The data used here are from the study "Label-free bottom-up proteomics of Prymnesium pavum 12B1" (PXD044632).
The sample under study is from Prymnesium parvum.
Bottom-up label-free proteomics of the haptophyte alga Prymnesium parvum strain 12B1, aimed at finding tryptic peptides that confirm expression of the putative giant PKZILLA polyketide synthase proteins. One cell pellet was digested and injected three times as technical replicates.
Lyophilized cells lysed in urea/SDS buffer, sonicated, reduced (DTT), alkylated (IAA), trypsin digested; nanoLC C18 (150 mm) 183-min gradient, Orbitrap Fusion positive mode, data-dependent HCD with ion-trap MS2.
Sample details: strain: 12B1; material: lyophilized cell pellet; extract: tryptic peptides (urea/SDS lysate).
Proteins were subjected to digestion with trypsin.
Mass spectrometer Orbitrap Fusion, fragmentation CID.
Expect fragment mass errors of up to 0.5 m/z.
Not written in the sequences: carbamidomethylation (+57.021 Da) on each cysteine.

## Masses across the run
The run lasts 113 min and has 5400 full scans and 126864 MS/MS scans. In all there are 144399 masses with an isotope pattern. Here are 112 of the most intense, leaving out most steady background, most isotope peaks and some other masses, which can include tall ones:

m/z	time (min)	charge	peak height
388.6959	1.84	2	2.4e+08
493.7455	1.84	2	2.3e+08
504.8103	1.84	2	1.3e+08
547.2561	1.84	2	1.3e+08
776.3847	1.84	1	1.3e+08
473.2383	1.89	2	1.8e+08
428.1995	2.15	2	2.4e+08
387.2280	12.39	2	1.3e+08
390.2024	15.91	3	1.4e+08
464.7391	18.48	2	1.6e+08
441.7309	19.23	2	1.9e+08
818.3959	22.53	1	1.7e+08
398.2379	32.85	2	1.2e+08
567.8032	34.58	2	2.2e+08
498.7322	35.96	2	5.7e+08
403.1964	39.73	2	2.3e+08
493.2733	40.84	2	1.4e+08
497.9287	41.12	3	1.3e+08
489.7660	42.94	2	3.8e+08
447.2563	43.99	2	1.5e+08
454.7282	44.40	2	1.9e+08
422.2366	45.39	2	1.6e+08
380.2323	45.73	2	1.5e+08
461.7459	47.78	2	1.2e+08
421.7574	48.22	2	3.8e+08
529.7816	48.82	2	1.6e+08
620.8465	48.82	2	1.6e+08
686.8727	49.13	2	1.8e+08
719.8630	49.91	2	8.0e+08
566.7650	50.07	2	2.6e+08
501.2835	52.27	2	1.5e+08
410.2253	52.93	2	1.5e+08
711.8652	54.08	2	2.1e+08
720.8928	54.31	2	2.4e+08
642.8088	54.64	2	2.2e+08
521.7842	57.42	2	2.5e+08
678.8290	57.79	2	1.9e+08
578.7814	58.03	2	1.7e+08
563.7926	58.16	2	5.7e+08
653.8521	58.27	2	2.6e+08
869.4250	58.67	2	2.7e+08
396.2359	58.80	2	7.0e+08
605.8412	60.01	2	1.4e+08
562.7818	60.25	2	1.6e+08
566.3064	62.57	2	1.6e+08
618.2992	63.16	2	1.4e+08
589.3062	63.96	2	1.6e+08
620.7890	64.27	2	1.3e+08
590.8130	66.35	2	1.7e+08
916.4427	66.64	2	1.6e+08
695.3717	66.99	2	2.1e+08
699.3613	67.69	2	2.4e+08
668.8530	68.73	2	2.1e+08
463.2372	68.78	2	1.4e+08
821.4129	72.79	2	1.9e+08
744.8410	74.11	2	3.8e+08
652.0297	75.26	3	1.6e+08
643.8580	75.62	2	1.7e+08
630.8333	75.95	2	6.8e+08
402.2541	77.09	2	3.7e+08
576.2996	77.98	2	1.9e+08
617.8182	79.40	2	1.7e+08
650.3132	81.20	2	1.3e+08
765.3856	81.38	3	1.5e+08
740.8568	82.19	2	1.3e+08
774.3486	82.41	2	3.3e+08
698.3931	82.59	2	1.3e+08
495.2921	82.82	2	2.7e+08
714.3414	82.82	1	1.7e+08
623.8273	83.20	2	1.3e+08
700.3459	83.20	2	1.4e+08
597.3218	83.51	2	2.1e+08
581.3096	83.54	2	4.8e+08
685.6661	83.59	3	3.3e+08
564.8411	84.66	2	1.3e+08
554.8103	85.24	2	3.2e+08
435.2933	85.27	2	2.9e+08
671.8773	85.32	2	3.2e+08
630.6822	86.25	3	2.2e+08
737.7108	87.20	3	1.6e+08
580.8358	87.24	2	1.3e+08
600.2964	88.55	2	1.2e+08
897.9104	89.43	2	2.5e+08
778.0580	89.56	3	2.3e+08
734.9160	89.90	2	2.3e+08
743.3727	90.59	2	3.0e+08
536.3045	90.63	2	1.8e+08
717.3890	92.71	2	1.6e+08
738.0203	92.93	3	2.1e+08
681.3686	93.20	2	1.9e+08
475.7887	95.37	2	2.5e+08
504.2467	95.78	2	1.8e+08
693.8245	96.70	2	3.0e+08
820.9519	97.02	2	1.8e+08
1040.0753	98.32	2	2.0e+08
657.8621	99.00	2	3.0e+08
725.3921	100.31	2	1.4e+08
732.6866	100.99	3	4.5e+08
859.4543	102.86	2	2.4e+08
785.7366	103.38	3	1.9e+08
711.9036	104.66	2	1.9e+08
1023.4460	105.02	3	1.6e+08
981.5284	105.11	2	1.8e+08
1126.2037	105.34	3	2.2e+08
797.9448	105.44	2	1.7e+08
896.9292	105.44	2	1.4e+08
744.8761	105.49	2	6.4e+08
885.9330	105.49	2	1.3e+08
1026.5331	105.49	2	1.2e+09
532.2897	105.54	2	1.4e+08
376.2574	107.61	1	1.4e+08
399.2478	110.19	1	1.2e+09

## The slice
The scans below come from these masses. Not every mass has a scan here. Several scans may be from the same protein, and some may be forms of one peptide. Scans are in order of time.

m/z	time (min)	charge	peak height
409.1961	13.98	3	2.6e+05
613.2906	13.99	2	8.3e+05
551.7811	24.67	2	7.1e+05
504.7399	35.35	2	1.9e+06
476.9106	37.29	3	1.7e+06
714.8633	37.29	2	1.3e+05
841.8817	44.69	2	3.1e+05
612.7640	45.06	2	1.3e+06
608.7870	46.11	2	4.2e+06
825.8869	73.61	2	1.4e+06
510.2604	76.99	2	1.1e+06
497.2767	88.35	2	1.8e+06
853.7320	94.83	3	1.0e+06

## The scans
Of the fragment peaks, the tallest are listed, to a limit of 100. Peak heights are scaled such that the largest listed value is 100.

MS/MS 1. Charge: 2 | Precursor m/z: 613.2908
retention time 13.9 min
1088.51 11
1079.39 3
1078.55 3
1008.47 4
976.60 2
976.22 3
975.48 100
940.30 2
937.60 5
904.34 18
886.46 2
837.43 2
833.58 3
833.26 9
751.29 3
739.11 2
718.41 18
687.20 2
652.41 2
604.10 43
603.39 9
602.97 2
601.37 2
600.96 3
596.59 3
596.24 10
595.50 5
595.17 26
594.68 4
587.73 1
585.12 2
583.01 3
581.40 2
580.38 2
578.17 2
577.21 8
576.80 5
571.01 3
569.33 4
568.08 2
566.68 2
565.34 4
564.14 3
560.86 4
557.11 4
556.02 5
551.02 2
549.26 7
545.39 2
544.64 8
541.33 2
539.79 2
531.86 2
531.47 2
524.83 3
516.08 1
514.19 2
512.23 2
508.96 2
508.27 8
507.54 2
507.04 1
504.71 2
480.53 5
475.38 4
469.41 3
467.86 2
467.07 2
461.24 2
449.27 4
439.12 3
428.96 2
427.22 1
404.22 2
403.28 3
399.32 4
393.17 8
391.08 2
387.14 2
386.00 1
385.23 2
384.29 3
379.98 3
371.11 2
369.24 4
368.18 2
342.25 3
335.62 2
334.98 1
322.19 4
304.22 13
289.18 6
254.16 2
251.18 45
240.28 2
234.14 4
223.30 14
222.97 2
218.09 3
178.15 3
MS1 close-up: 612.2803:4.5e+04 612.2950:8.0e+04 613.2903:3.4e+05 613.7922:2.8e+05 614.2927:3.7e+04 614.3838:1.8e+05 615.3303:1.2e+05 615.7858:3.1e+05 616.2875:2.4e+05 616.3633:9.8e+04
Marked peaks:
ion	m/z
y2 +AK	218.09
y3 +A	289.18
y5 +AD	475.38
y8 +GGE	718.41
y9 +D	833.26
y10 +A	904.34
y11 +A	975.48
y12 +L	1088.51
b2 +HL	251.18
b3 +A	322.19
b4 +A	393.17
b5 +D	508.27
b6 +G	565.34
b8 +GE	751.29
b10 +AD	937.60
b11 +A	1008.47
b12 +A	1079.39
b3-H2O	304.22
a2	223.30
Shortlist:
- HLAADGGEADAAK 0.99
From: Amidohydrolase-related domain-containing protein (AB1Y20_002009, A0AB34J883)

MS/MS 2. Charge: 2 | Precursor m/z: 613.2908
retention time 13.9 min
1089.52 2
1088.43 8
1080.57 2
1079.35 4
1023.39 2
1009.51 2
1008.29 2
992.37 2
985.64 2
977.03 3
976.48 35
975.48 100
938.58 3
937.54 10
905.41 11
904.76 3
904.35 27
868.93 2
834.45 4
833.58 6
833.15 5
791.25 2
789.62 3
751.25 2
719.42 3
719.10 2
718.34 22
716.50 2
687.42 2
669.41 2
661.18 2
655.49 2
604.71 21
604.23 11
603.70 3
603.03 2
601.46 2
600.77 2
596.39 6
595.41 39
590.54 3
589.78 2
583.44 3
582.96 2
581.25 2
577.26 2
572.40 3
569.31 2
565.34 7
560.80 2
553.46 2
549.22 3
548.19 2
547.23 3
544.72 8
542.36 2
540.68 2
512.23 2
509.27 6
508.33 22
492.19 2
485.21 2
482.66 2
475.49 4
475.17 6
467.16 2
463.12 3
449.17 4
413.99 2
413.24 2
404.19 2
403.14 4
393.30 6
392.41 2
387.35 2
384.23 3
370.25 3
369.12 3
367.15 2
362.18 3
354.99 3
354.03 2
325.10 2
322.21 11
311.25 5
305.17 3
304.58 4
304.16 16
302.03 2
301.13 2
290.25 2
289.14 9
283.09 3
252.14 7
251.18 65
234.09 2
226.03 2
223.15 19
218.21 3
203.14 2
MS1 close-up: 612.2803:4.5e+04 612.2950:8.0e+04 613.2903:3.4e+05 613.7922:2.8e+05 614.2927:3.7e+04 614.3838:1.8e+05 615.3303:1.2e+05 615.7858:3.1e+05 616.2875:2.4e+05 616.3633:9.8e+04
The same precursor as scan 1 and at about the same time. Shared peaks include scan 1's b6, b10, y2, y3, y5, y8, y10 and y11.
Marked peaks:
ion	m/z
y2 +AK	218.21
y3 +A	289.14
y5 +AD	475.17
y8 +GGE	718.34
y10 +AD	904.35
y11 +A	975.48
b2 +HL	251.18
b3 +A	322.21
b4 +A	393.30
b5 +D	508.33
b6 +G	565.34
b10	937.54
b3-H2O	304.16
b6-H2O	547.23
a2	223.15
b5 isotope	509.27
b10 isotope	938.58
y11 isotope	976.48
Shortlist:
- HLAADGGEADAAK 0.99
From: Amidohydrolase-related domain-containing protein (AB1Y20_002009, A0AB34J883)

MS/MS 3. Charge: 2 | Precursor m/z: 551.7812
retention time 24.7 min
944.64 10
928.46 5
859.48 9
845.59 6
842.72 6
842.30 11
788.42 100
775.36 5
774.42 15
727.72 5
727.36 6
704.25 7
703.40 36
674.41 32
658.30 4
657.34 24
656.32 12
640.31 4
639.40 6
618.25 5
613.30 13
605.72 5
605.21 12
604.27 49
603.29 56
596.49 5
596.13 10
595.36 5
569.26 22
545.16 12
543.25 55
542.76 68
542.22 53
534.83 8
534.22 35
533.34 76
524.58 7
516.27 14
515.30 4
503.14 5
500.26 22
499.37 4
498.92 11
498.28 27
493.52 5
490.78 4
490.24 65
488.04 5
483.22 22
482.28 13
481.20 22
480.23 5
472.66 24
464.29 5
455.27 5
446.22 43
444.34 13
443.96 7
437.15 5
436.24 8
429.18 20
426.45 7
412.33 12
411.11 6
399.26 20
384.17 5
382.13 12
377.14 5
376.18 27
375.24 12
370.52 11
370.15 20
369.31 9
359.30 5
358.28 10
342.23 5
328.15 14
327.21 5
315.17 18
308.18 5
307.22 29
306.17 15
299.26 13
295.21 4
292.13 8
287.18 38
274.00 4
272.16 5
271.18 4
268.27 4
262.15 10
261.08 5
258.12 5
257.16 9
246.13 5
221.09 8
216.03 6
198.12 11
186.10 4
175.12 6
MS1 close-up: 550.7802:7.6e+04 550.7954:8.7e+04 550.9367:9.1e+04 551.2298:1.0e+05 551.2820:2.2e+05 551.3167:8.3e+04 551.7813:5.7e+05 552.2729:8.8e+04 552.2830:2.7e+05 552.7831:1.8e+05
Marked peaks:
ion	m/z
y1 +R	175.12
y2 +S	262.15
y3 +N	376.18
y4 +N	490.24
y5 +L	603.29
y6 +A	674.41
y7 +N	788.42
y8 2+ +V	444.34
y9 +G	944.64
y10 2+ +S	516.27
b3 +ASG	216.03
b4 +V	315.17
b5 +N	429.18
b6 +A	500.26
b7 +L	613.30
b8 +N	727.36
b10 +NS	928.46
y6-H2O	656.32
y6-NH3	657.34
b3-H2O	198.12
b5-H2O	411.11
b6-NH3	483.22
b7-H2O	595.36
a4	287.18
p-H2O 2+	542.76
y3 isotope	377.14
y6-NH3 isotope	658.30
Shortlist:
- ASGVNALNNSR 0.99
From: Uncharacterized protein (AB1Y20_009745, A0AB34K2W7)

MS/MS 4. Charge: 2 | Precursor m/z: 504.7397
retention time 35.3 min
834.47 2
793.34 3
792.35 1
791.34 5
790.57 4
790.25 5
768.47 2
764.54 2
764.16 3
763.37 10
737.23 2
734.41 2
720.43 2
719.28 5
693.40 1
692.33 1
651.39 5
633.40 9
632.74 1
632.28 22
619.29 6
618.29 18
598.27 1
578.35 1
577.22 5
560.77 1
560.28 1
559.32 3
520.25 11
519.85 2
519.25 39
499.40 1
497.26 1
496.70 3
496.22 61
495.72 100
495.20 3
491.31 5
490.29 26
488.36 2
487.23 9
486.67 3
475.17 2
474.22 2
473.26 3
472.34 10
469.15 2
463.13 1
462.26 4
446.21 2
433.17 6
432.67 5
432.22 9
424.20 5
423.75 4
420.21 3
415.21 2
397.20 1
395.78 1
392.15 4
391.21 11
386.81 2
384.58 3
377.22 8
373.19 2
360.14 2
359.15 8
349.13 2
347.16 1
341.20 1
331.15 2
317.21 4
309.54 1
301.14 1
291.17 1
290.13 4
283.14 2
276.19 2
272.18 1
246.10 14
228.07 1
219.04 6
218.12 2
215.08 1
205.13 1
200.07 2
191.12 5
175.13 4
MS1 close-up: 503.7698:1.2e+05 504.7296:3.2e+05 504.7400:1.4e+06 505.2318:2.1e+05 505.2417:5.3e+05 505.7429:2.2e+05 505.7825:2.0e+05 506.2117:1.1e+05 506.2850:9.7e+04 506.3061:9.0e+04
Marked peaks: none
Shortlist: unidentified

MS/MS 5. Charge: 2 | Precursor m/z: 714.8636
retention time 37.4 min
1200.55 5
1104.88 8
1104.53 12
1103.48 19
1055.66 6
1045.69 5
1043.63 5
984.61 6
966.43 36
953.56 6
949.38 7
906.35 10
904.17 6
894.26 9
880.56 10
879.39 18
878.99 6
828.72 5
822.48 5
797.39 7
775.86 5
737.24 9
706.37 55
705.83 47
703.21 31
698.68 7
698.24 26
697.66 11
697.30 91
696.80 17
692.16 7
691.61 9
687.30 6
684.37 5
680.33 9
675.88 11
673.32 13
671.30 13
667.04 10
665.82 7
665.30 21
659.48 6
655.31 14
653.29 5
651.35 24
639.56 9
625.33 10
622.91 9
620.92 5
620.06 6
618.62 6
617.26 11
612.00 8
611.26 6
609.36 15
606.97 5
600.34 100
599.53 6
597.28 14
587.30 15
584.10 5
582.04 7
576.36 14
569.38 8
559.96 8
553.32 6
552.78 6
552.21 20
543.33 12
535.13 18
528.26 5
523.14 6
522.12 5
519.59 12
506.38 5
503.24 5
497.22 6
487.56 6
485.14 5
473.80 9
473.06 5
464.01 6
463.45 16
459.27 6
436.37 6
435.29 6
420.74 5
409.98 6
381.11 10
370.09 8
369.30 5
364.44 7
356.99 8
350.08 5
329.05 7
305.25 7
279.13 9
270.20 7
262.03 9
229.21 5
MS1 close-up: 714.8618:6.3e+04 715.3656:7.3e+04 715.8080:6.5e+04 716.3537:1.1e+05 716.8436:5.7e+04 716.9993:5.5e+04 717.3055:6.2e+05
Marked peaks:
ion	m/z
y2 +SR	262.03
y7	879.39
y8 +S	966.43
y9 +H	1103.48
y9 2+	552.21
y11 2+ +LL	665.30
b7	797.39
y8-NH3	949.38
a4	435.29
b4 or b8 2+	463.45
p-H2O 2+	705.83
y7 isotope	880.56
y9 isotope	1104.53
Shortlist:
- VLLHSSCQEISR 0.98
From: Uncharacterized protein (AB1Y20_011637, A0AB34IIS2)

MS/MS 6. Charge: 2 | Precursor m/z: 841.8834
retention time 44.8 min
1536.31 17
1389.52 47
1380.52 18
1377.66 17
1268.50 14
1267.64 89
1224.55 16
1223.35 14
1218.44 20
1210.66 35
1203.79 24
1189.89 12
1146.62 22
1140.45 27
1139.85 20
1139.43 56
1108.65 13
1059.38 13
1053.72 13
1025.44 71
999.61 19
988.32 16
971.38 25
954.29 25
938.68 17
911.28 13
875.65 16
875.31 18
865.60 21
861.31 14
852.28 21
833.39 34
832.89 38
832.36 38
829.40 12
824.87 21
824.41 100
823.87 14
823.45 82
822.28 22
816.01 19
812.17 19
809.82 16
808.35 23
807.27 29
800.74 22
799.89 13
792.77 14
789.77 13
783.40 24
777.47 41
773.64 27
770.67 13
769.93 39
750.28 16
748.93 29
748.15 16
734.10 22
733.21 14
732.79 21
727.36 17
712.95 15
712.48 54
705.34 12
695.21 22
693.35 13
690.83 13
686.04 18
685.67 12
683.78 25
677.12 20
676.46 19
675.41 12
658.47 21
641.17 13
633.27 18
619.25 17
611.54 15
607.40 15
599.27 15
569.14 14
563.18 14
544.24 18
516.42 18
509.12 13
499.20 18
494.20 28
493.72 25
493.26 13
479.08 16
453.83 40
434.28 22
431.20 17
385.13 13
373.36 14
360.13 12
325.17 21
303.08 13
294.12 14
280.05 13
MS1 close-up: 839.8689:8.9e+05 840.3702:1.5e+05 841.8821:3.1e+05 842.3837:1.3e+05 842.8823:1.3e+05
Marked peaks:
ion	m/z
y2 +M(ox)K	294.12
y4 +SL	494.20
y6 +AM(ox)	712.48
y7 +A	783.40
y8 +Q	911.28
y9 +N	1025.44
y10 +N	1139.43
y11 +A	1210.66
y12 +G	1267.64
y13 +I	1380.52
y13 2+	690.83
b3 +AAC	303.08
b6 +IGA	544.24
b10	971.38
b14	1389.52
b10-NH3	954.29
y5 or b7-NH3	641.17
p-H2O 2+	832.89
y12 isotope	1268.50
Shortlist:
- AACIGANNQAAM(ox)SLM(ox)K 0.99
From: Proteasome subunit alpha type (AB1Y20_010952, A0AB34IQR0)

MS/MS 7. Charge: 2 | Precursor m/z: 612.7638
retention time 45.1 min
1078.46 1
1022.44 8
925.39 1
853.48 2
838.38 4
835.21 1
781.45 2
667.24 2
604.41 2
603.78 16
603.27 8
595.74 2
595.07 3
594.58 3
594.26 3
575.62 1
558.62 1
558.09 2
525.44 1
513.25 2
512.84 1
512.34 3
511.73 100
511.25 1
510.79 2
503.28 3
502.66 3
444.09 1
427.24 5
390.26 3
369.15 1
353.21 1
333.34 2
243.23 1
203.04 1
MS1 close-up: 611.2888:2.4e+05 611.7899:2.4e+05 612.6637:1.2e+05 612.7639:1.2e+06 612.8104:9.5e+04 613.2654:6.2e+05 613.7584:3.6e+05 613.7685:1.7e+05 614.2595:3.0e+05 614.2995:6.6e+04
Marked peaks:
ion	m/z
y2 +WK	333.34
y3 +G	390.26
y7	838.38
y9 +PS	1022.44
y9 2+	511.73
y9-H2O 2+	502.66
p-H2O 2+	603.78
Shortlist:
- SDPSGNYNGWK 0.99
From: Proteasome subunit alpha type (AB1Y20_010952, A0AB34IQR0)

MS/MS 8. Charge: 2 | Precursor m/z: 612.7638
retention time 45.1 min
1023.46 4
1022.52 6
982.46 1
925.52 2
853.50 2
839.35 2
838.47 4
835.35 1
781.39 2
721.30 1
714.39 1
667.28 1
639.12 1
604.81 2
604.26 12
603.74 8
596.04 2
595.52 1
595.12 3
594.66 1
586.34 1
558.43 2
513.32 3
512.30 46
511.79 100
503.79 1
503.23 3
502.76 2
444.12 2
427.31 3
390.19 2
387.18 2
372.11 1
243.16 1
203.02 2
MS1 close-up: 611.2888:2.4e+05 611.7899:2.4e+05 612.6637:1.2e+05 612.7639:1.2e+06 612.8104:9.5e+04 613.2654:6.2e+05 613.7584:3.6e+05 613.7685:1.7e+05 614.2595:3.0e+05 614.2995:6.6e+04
Same precursor as scan 7 and at about the same time. Shared peaks include that scan's y3, y7, y9 and y9 2+.
Marked peaks:
ion	m/z
y3 +GWK	390.19
y7	838.47
y8 +S	925.52
y9 +P	1022.52
y9 2+	511.79
b2 +SD	203.02
y9-H2O 2+	502.76
p-H2O 2+	603.74
y7 isotope	839.35
y9 isotope	1023.46
Shortlist:
- SDPSGNYNGWK 0.99
From: Proteasome subunit alpha type (AB1Y20_010952, A0AB34IQR0)

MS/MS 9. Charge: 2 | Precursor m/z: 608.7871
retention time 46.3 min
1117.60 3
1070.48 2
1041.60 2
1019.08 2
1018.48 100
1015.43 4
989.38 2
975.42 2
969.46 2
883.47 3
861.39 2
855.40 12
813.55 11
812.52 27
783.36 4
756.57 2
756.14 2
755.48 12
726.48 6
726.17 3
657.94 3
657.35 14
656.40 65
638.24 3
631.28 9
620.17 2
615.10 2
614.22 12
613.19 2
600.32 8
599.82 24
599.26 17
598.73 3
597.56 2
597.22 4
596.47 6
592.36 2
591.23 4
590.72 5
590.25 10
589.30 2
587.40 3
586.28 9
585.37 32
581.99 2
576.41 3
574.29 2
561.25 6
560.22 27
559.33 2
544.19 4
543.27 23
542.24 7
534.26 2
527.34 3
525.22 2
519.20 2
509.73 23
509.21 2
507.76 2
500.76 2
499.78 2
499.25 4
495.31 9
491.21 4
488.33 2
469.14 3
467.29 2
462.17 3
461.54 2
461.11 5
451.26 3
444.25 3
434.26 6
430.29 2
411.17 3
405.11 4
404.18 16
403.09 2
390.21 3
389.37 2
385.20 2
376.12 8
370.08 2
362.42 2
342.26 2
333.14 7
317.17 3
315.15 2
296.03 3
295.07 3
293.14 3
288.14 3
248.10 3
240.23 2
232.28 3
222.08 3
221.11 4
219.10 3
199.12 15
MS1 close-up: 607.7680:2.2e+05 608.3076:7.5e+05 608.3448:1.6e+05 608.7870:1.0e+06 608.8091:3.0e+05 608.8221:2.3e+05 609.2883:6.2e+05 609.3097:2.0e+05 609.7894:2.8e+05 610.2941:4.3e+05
Marked peaks:
ion	m/z
y2 +TK	248.10
y4 +DA	434.26
y6 +EY	726.48
y7 +E	855.40
y8 +Y	1018.48
y8 2+	509.73
y9 +V	1117.60
b2 +VV	199.12
b4 +YE	491.21
b5 +E	620.17
b6 +Y	783.36
b8 +DA	969.46
b9 +T	1070.48
a6	755.48
p-H2O 2+	599.82
Shortlist:
- VVYEEYDATK 0.99
From: Proteasome subunit alpha type (AB1Y20_010952, A0AB34IQR0)

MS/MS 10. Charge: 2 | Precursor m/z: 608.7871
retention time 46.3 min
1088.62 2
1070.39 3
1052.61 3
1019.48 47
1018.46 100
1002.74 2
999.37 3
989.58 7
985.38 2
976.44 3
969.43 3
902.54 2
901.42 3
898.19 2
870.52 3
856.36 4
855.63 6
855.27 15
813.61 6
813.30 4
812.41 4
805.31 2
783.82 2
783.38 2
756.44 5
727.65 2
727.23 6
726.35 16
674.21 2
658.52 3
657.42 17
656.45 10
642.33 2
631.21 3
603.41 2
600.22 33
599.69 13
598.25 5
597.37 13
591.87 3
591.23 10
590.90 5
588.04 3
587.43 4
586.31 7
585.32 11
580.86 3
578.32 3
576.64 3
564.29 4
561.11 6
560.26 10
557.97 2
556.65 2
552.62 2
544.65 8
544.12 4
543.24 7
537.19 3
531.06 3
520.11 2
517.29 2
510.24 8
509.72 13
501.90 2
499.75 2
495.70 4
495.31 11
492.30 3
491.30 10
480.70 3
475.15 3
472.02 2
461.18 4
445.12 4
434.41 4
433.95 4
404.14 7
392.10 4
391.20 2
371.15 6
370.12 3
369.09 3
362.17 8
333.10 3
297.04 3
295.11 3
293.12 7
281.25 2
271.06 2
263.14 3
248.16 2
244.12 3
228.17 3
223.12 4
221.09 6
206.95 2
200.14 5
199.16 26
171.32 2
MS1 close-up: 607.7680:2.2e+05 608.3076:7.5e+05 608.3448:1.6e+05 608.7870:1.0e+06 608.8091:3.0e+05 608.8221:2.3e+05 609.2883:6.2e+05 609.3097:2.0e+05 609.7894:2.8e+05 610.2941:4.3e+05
Same precursor as scan 9 and at about the same time. Recurring here: scan 9's b6, b8, b9, y2, y6, y7, y8 and y8 2+.
Marked peaks:
ion	m/z
y2 +TK	248.16
y5 +YDA	597.37
y6 +E	726.35
y7 +E	855.27
y8 +Y	1018.46
y8 2+	509.72
b2 +VV	199.16
b3 +Y	362.17
b4 +E	491.30
b6 +EY	783.38
b8 +DA	969.43
b9 +T	1070.39
p-H2O 2+	600.22
b4 isotope	492.30
y5 isotope	598.25
y6 isotope	727.23
y8 isotope	1019.48
Shortlist:
- VVYEEYDATK 0.99
From: Proteasome subunit alpha type (AB1Y20_010952, A0AB34IQR0)

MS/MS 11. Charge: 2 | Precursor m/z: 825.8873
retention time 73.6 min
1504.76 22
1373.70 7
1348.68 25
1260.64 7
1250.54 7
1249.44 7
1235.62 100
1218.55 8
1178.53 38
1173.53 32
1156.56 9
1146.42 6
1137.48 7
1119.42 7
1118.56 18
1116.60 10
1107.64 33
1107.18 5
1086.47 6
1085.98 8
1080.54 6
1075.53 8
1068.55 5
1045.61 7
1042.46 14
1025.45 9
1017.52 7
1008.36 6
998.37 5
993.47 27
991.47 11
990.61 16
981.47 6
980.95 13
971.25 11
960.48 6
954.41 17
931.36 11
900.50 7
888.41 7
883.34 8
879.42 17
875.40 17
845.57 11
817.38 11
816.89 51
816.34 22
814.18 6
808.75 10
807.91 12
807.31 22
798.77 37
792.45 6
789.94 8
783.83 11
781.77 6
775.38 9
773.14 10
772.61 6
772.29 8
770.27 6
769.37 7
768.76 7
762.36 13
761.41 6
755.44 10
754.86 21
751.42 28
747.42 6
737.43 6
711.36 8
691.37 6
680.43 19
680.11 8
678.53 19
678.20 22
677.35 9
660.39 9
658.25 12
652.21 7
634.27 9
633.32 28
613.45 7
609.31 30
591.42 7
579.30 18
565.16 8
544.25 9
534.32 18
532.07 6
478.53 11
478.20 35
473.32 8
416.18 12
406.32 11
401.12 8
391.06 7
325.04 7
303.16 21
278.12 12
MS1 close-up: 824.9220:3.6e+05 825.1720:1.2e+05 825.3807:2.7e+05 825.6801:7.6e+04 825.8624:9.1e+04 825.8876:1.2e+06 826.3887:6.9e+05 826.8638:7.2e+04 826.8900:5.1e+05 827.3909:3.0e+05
Against scan 6, the neutral mass is about 31.99 Da lighter. The peaks in common include scan 6's b3 and b6. Shifted by that mass: that scan's y6 to 680.43, y7 to 751.42, y8 to 879.42, y9 to 993.47, y10 to 1107.64.
Marked peaks:
ion	m/z
y2 +MK	278.12
y4 +SL	478.20
y5 +M	609.31
y6 +A	680.43
y7 +A	751.42
y8 +Q	879.42
y9 +N	993.47
y10 +N	1107.64
y11 +A	1178.53
y12 +G	1235.62
y13 +I	1348.68
y14 2+ +C	754.86
b3 +AAC	303.16
b4 +I	416.18
b5 +G	473.32
b6 +A	544.25
b7 +N	658.25
b8 +N	772.29
b9 +Q	900.50
b11 +AA	1042.46
b12 +M	1173.53
b13 +S	1260.64
b14 +L	1373.70
b15 +M	1504.76
y12-NH3	1218.55
b9-NH3	883.34
b10-NH3	954.41
b11-NH3	1025.45
b12-NH3	1156.56
p-H2O 2+	816.89
Shortlist:
- AACIGANNQAAMSLMK 0.99
From: Proteasome subunit alpha type (AB1Y20_010952, A0AB34IQR0)

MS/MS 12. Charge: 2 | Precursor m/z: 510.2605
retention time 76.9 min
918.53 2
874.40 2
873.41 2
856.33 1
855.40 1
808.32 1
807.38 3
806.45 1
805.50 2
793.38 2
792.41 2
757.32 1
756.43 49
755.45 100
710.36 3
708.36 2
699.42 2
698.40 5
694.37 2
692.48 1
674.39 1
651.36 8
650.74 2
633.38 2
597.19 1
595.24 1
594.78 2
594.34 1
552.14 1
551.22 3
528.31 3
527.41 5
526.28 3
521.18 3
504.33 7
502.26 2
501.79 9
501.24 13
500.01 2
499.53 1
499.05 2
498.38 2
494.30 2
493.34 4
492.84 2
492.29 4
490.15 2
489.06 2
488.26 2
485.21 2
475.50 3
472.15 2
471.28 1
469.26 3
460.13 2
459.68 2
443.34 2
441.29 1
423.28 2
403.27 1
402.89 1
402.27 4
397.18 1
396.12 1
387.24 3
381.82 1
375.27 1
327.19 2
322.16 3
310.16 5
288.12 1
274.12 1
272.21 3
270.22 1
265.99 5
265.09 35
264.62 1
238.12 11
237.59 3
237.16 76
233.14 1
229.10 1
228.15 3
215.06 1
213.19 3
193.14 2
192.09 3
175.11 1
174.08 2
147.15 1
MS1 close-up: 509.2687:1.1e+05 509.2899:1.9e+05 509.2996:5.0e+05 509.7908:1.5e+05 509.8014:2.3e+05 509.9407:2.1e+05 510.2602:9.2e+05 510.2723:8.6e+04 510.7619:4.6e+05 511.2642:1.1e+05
Marked peaks:
ion	m/z
y2 +YK	310.16
y5 +FQL	698.40
y6 +G	755.45
y7 +Y	918.53
b2 +TY	265.09
b3 +G	322.16
b4 +F	469.26
b6 +QL	710.36
b7 +Y	873.41
a2	237.16
p-H2O 2+	501.24
y5 isotope	699.42
y6 isotope	756.43
Shortlist:
- TYGFQLYK 0.99
From: Proteasome subunit alpha type (AB1Y20_010952, A0AB34IQR0)

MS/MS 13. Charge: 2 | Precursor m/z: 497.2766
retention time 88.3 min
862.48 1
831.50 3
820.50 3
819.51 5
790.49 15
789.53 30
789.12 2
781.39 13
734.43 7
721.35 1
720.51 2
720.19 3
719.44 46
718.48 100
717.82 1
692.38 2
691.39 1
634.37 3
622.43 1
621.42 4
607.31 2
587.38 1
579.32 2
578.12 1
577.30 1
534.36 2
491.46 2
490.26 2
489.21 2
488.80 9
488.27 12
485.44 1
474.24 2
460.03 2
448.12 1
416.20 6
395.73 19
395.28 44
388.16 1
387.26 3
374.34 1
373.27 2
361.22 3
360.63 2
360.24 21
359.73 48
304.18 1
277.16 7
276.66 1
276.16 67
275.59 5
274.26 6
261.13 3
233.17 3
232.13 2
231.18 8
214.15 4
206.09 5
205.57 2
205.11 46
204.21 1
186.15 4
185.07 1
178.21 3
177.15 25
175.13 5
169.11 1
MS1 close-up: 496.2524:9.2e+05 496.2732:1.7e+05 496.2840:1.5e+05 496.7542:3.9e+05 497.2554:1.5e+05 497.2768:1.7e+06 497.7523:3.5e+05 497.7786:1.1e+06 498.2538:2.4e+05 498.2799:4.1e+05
Marked peaks:
ion	m/z
y1 +R	175.13
y2 +V	274.26
y3 +L	387.26
y4 +F	534.36
y5 +S	621.42
y6 +P	718.48
y6 2+	359.73
y7 +A	789.53
y7 2+	395.28
b2 +GF	205.11
b3 +A	276.16
b4 +P	373.27
b8	819.51
a2	177.15
p-H2O 2+	488.27
y3 isotope	388.16
y5 isotope	622.43
y6 isotope	719.44
y7 isotope	790.49
b8 isotope	820.50
Shortlist:
- GFAPSFLVR 0.99
From: Uncharacterized protein (AB1Y20_011637, A0AB34IIS2)

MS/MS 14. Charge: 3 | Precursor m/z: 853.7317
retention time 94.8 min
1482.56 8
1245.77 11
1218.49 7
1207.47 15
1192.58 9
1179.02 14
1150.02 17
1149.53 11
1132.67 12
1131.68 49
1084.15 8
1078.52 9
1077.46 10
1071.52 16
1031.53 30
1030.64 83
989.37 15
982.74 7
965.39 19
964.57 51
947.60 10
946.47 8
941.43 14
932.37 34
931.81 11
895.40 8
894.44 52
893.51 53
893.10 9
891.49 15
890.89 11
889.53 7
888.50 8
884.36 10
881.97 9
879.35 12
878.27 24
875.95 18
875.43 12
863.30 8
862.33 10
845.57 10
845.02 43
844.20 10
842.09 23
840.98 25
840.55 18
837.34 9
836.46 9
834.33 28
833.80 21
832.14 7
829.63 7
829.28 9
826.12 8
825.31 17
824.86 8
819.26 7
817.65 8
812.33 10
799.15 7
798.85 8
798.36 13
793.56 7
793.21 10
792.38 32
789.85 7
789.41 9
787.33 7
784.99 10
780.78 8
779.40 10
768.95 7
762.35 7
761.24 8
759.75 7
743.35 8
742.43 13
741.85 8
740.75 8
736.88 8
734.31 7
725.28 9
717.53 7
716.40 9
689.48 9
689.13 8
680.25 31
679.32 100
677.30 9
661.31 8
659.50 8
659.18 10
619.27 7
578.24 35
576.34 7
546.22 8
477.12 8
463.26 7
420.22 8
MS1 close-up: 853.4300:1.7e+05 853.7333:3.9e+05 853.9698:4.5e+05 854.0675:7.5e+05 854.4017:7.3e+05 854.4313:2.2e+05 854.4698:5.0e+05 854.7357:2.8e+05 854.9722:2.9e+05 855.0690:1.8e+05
Marked peaks:
ion	m/z
y5	578.24
y6 +T	679.32
y7 +I	792.38
y8 +T	893.51
y9 +A	964.57
y10 +I	1077.46
y11 +D	1192.58
y13 2+ +KF	734.31
y15 2+ +PD	840.55
y16 2+ +T	890.89
y17 2+ +L	947.60
y21 2+	1150.02
b7	779.40
b13	1482.56
b14 2+ +I	798.36
b15 2+ +A	833.80
b16 2+ +T	884.36
b17 2+ +I	941.43
b19 2+ +TC	1071.52
b21 2+ +VD	1179.02
y9-H2O	946.47
b8-H2O	862.33
b14-H2O 2+	789.41
b15-H2O 2+	824.86
y8-H2O or b16-H2O 2+	875.43
y6 isotope	680.25
y7 isotope	793.21
y9 isotope	965.39
Shortlist:
- TCDSTTLTPDKFDIATITCVDGK 0.99
From: Proteasome subunit alpha type (AB1Y20_010952, A0AB34IQR0)

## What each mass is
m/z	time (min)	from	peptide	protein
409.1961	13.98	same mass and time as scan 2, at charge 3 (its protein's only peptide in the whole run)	HLAADGGEADAAK	Amidohydrolase-related domain-containing protein (A0AB34J883) (rests on one peptide)
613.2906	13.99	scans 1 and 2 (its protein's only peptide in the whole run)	HLAADGGEADAAK	Amidohydrolase-related domain-containing protein (A0AB34J883) (rests on one peptide)
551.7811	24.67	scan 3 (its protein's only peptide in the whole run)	ASGVNALNNSR	Uncharacterized protein (A0AB34K2W7) (rests on one peptide)
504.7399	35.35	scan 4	not assigned	-
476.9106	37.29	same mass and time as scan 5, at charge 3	VLLHSSCQEISR	Uncharacterized protein (A0AB34IIS2)
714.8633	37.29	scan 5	VLLHSSCQEISR	Uncharacterized protein (A0AB34IIS2)
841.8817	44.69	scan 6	AACIGANNQAAM(ox)SLM(ox)K	Proteasome subunit alpha type (A0AB34IQR0)
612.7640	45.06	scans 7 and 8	SDPSGNYNGWK	Proteasome subunit alpha type (A0AB34IQR0)
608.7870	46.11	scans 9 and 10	VVYEEYDATK	Proteasome subunit alpha type (A0AB34IQR0)
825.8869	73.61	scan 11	AACIGANNQAAMSLMK	Proteasome subunit alpha type (A0AB34IQR0)
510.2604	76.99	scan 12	TYGFQLYK	Proteasome subunit alpha type (A0AB34IQR0)
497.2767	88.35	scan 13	GFAPSFLVR	Uncharacterized protein (A0AB34IIS2)
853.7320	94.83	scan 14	TCDSTTLTPDKFDIATITCVDGK	Proteasome subunit alpha type (A0AB34IQR0)

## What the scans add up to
- Scans 5 and 13: 2 peptides of Uncharacterized protein (AB1Y20_011637, A0AB34IIS2). These scans cover residues 108-116 and 207-218 of its 358 residues.
- Scans 6, 7, 8, 9, 10, 11, 12 and 14: 5 peptides of Proteasome subunit alpha type (AB1Y20_010952, A0AB34IQR0). These scans cover residues 142-176 and 200-232 of its 249 residues.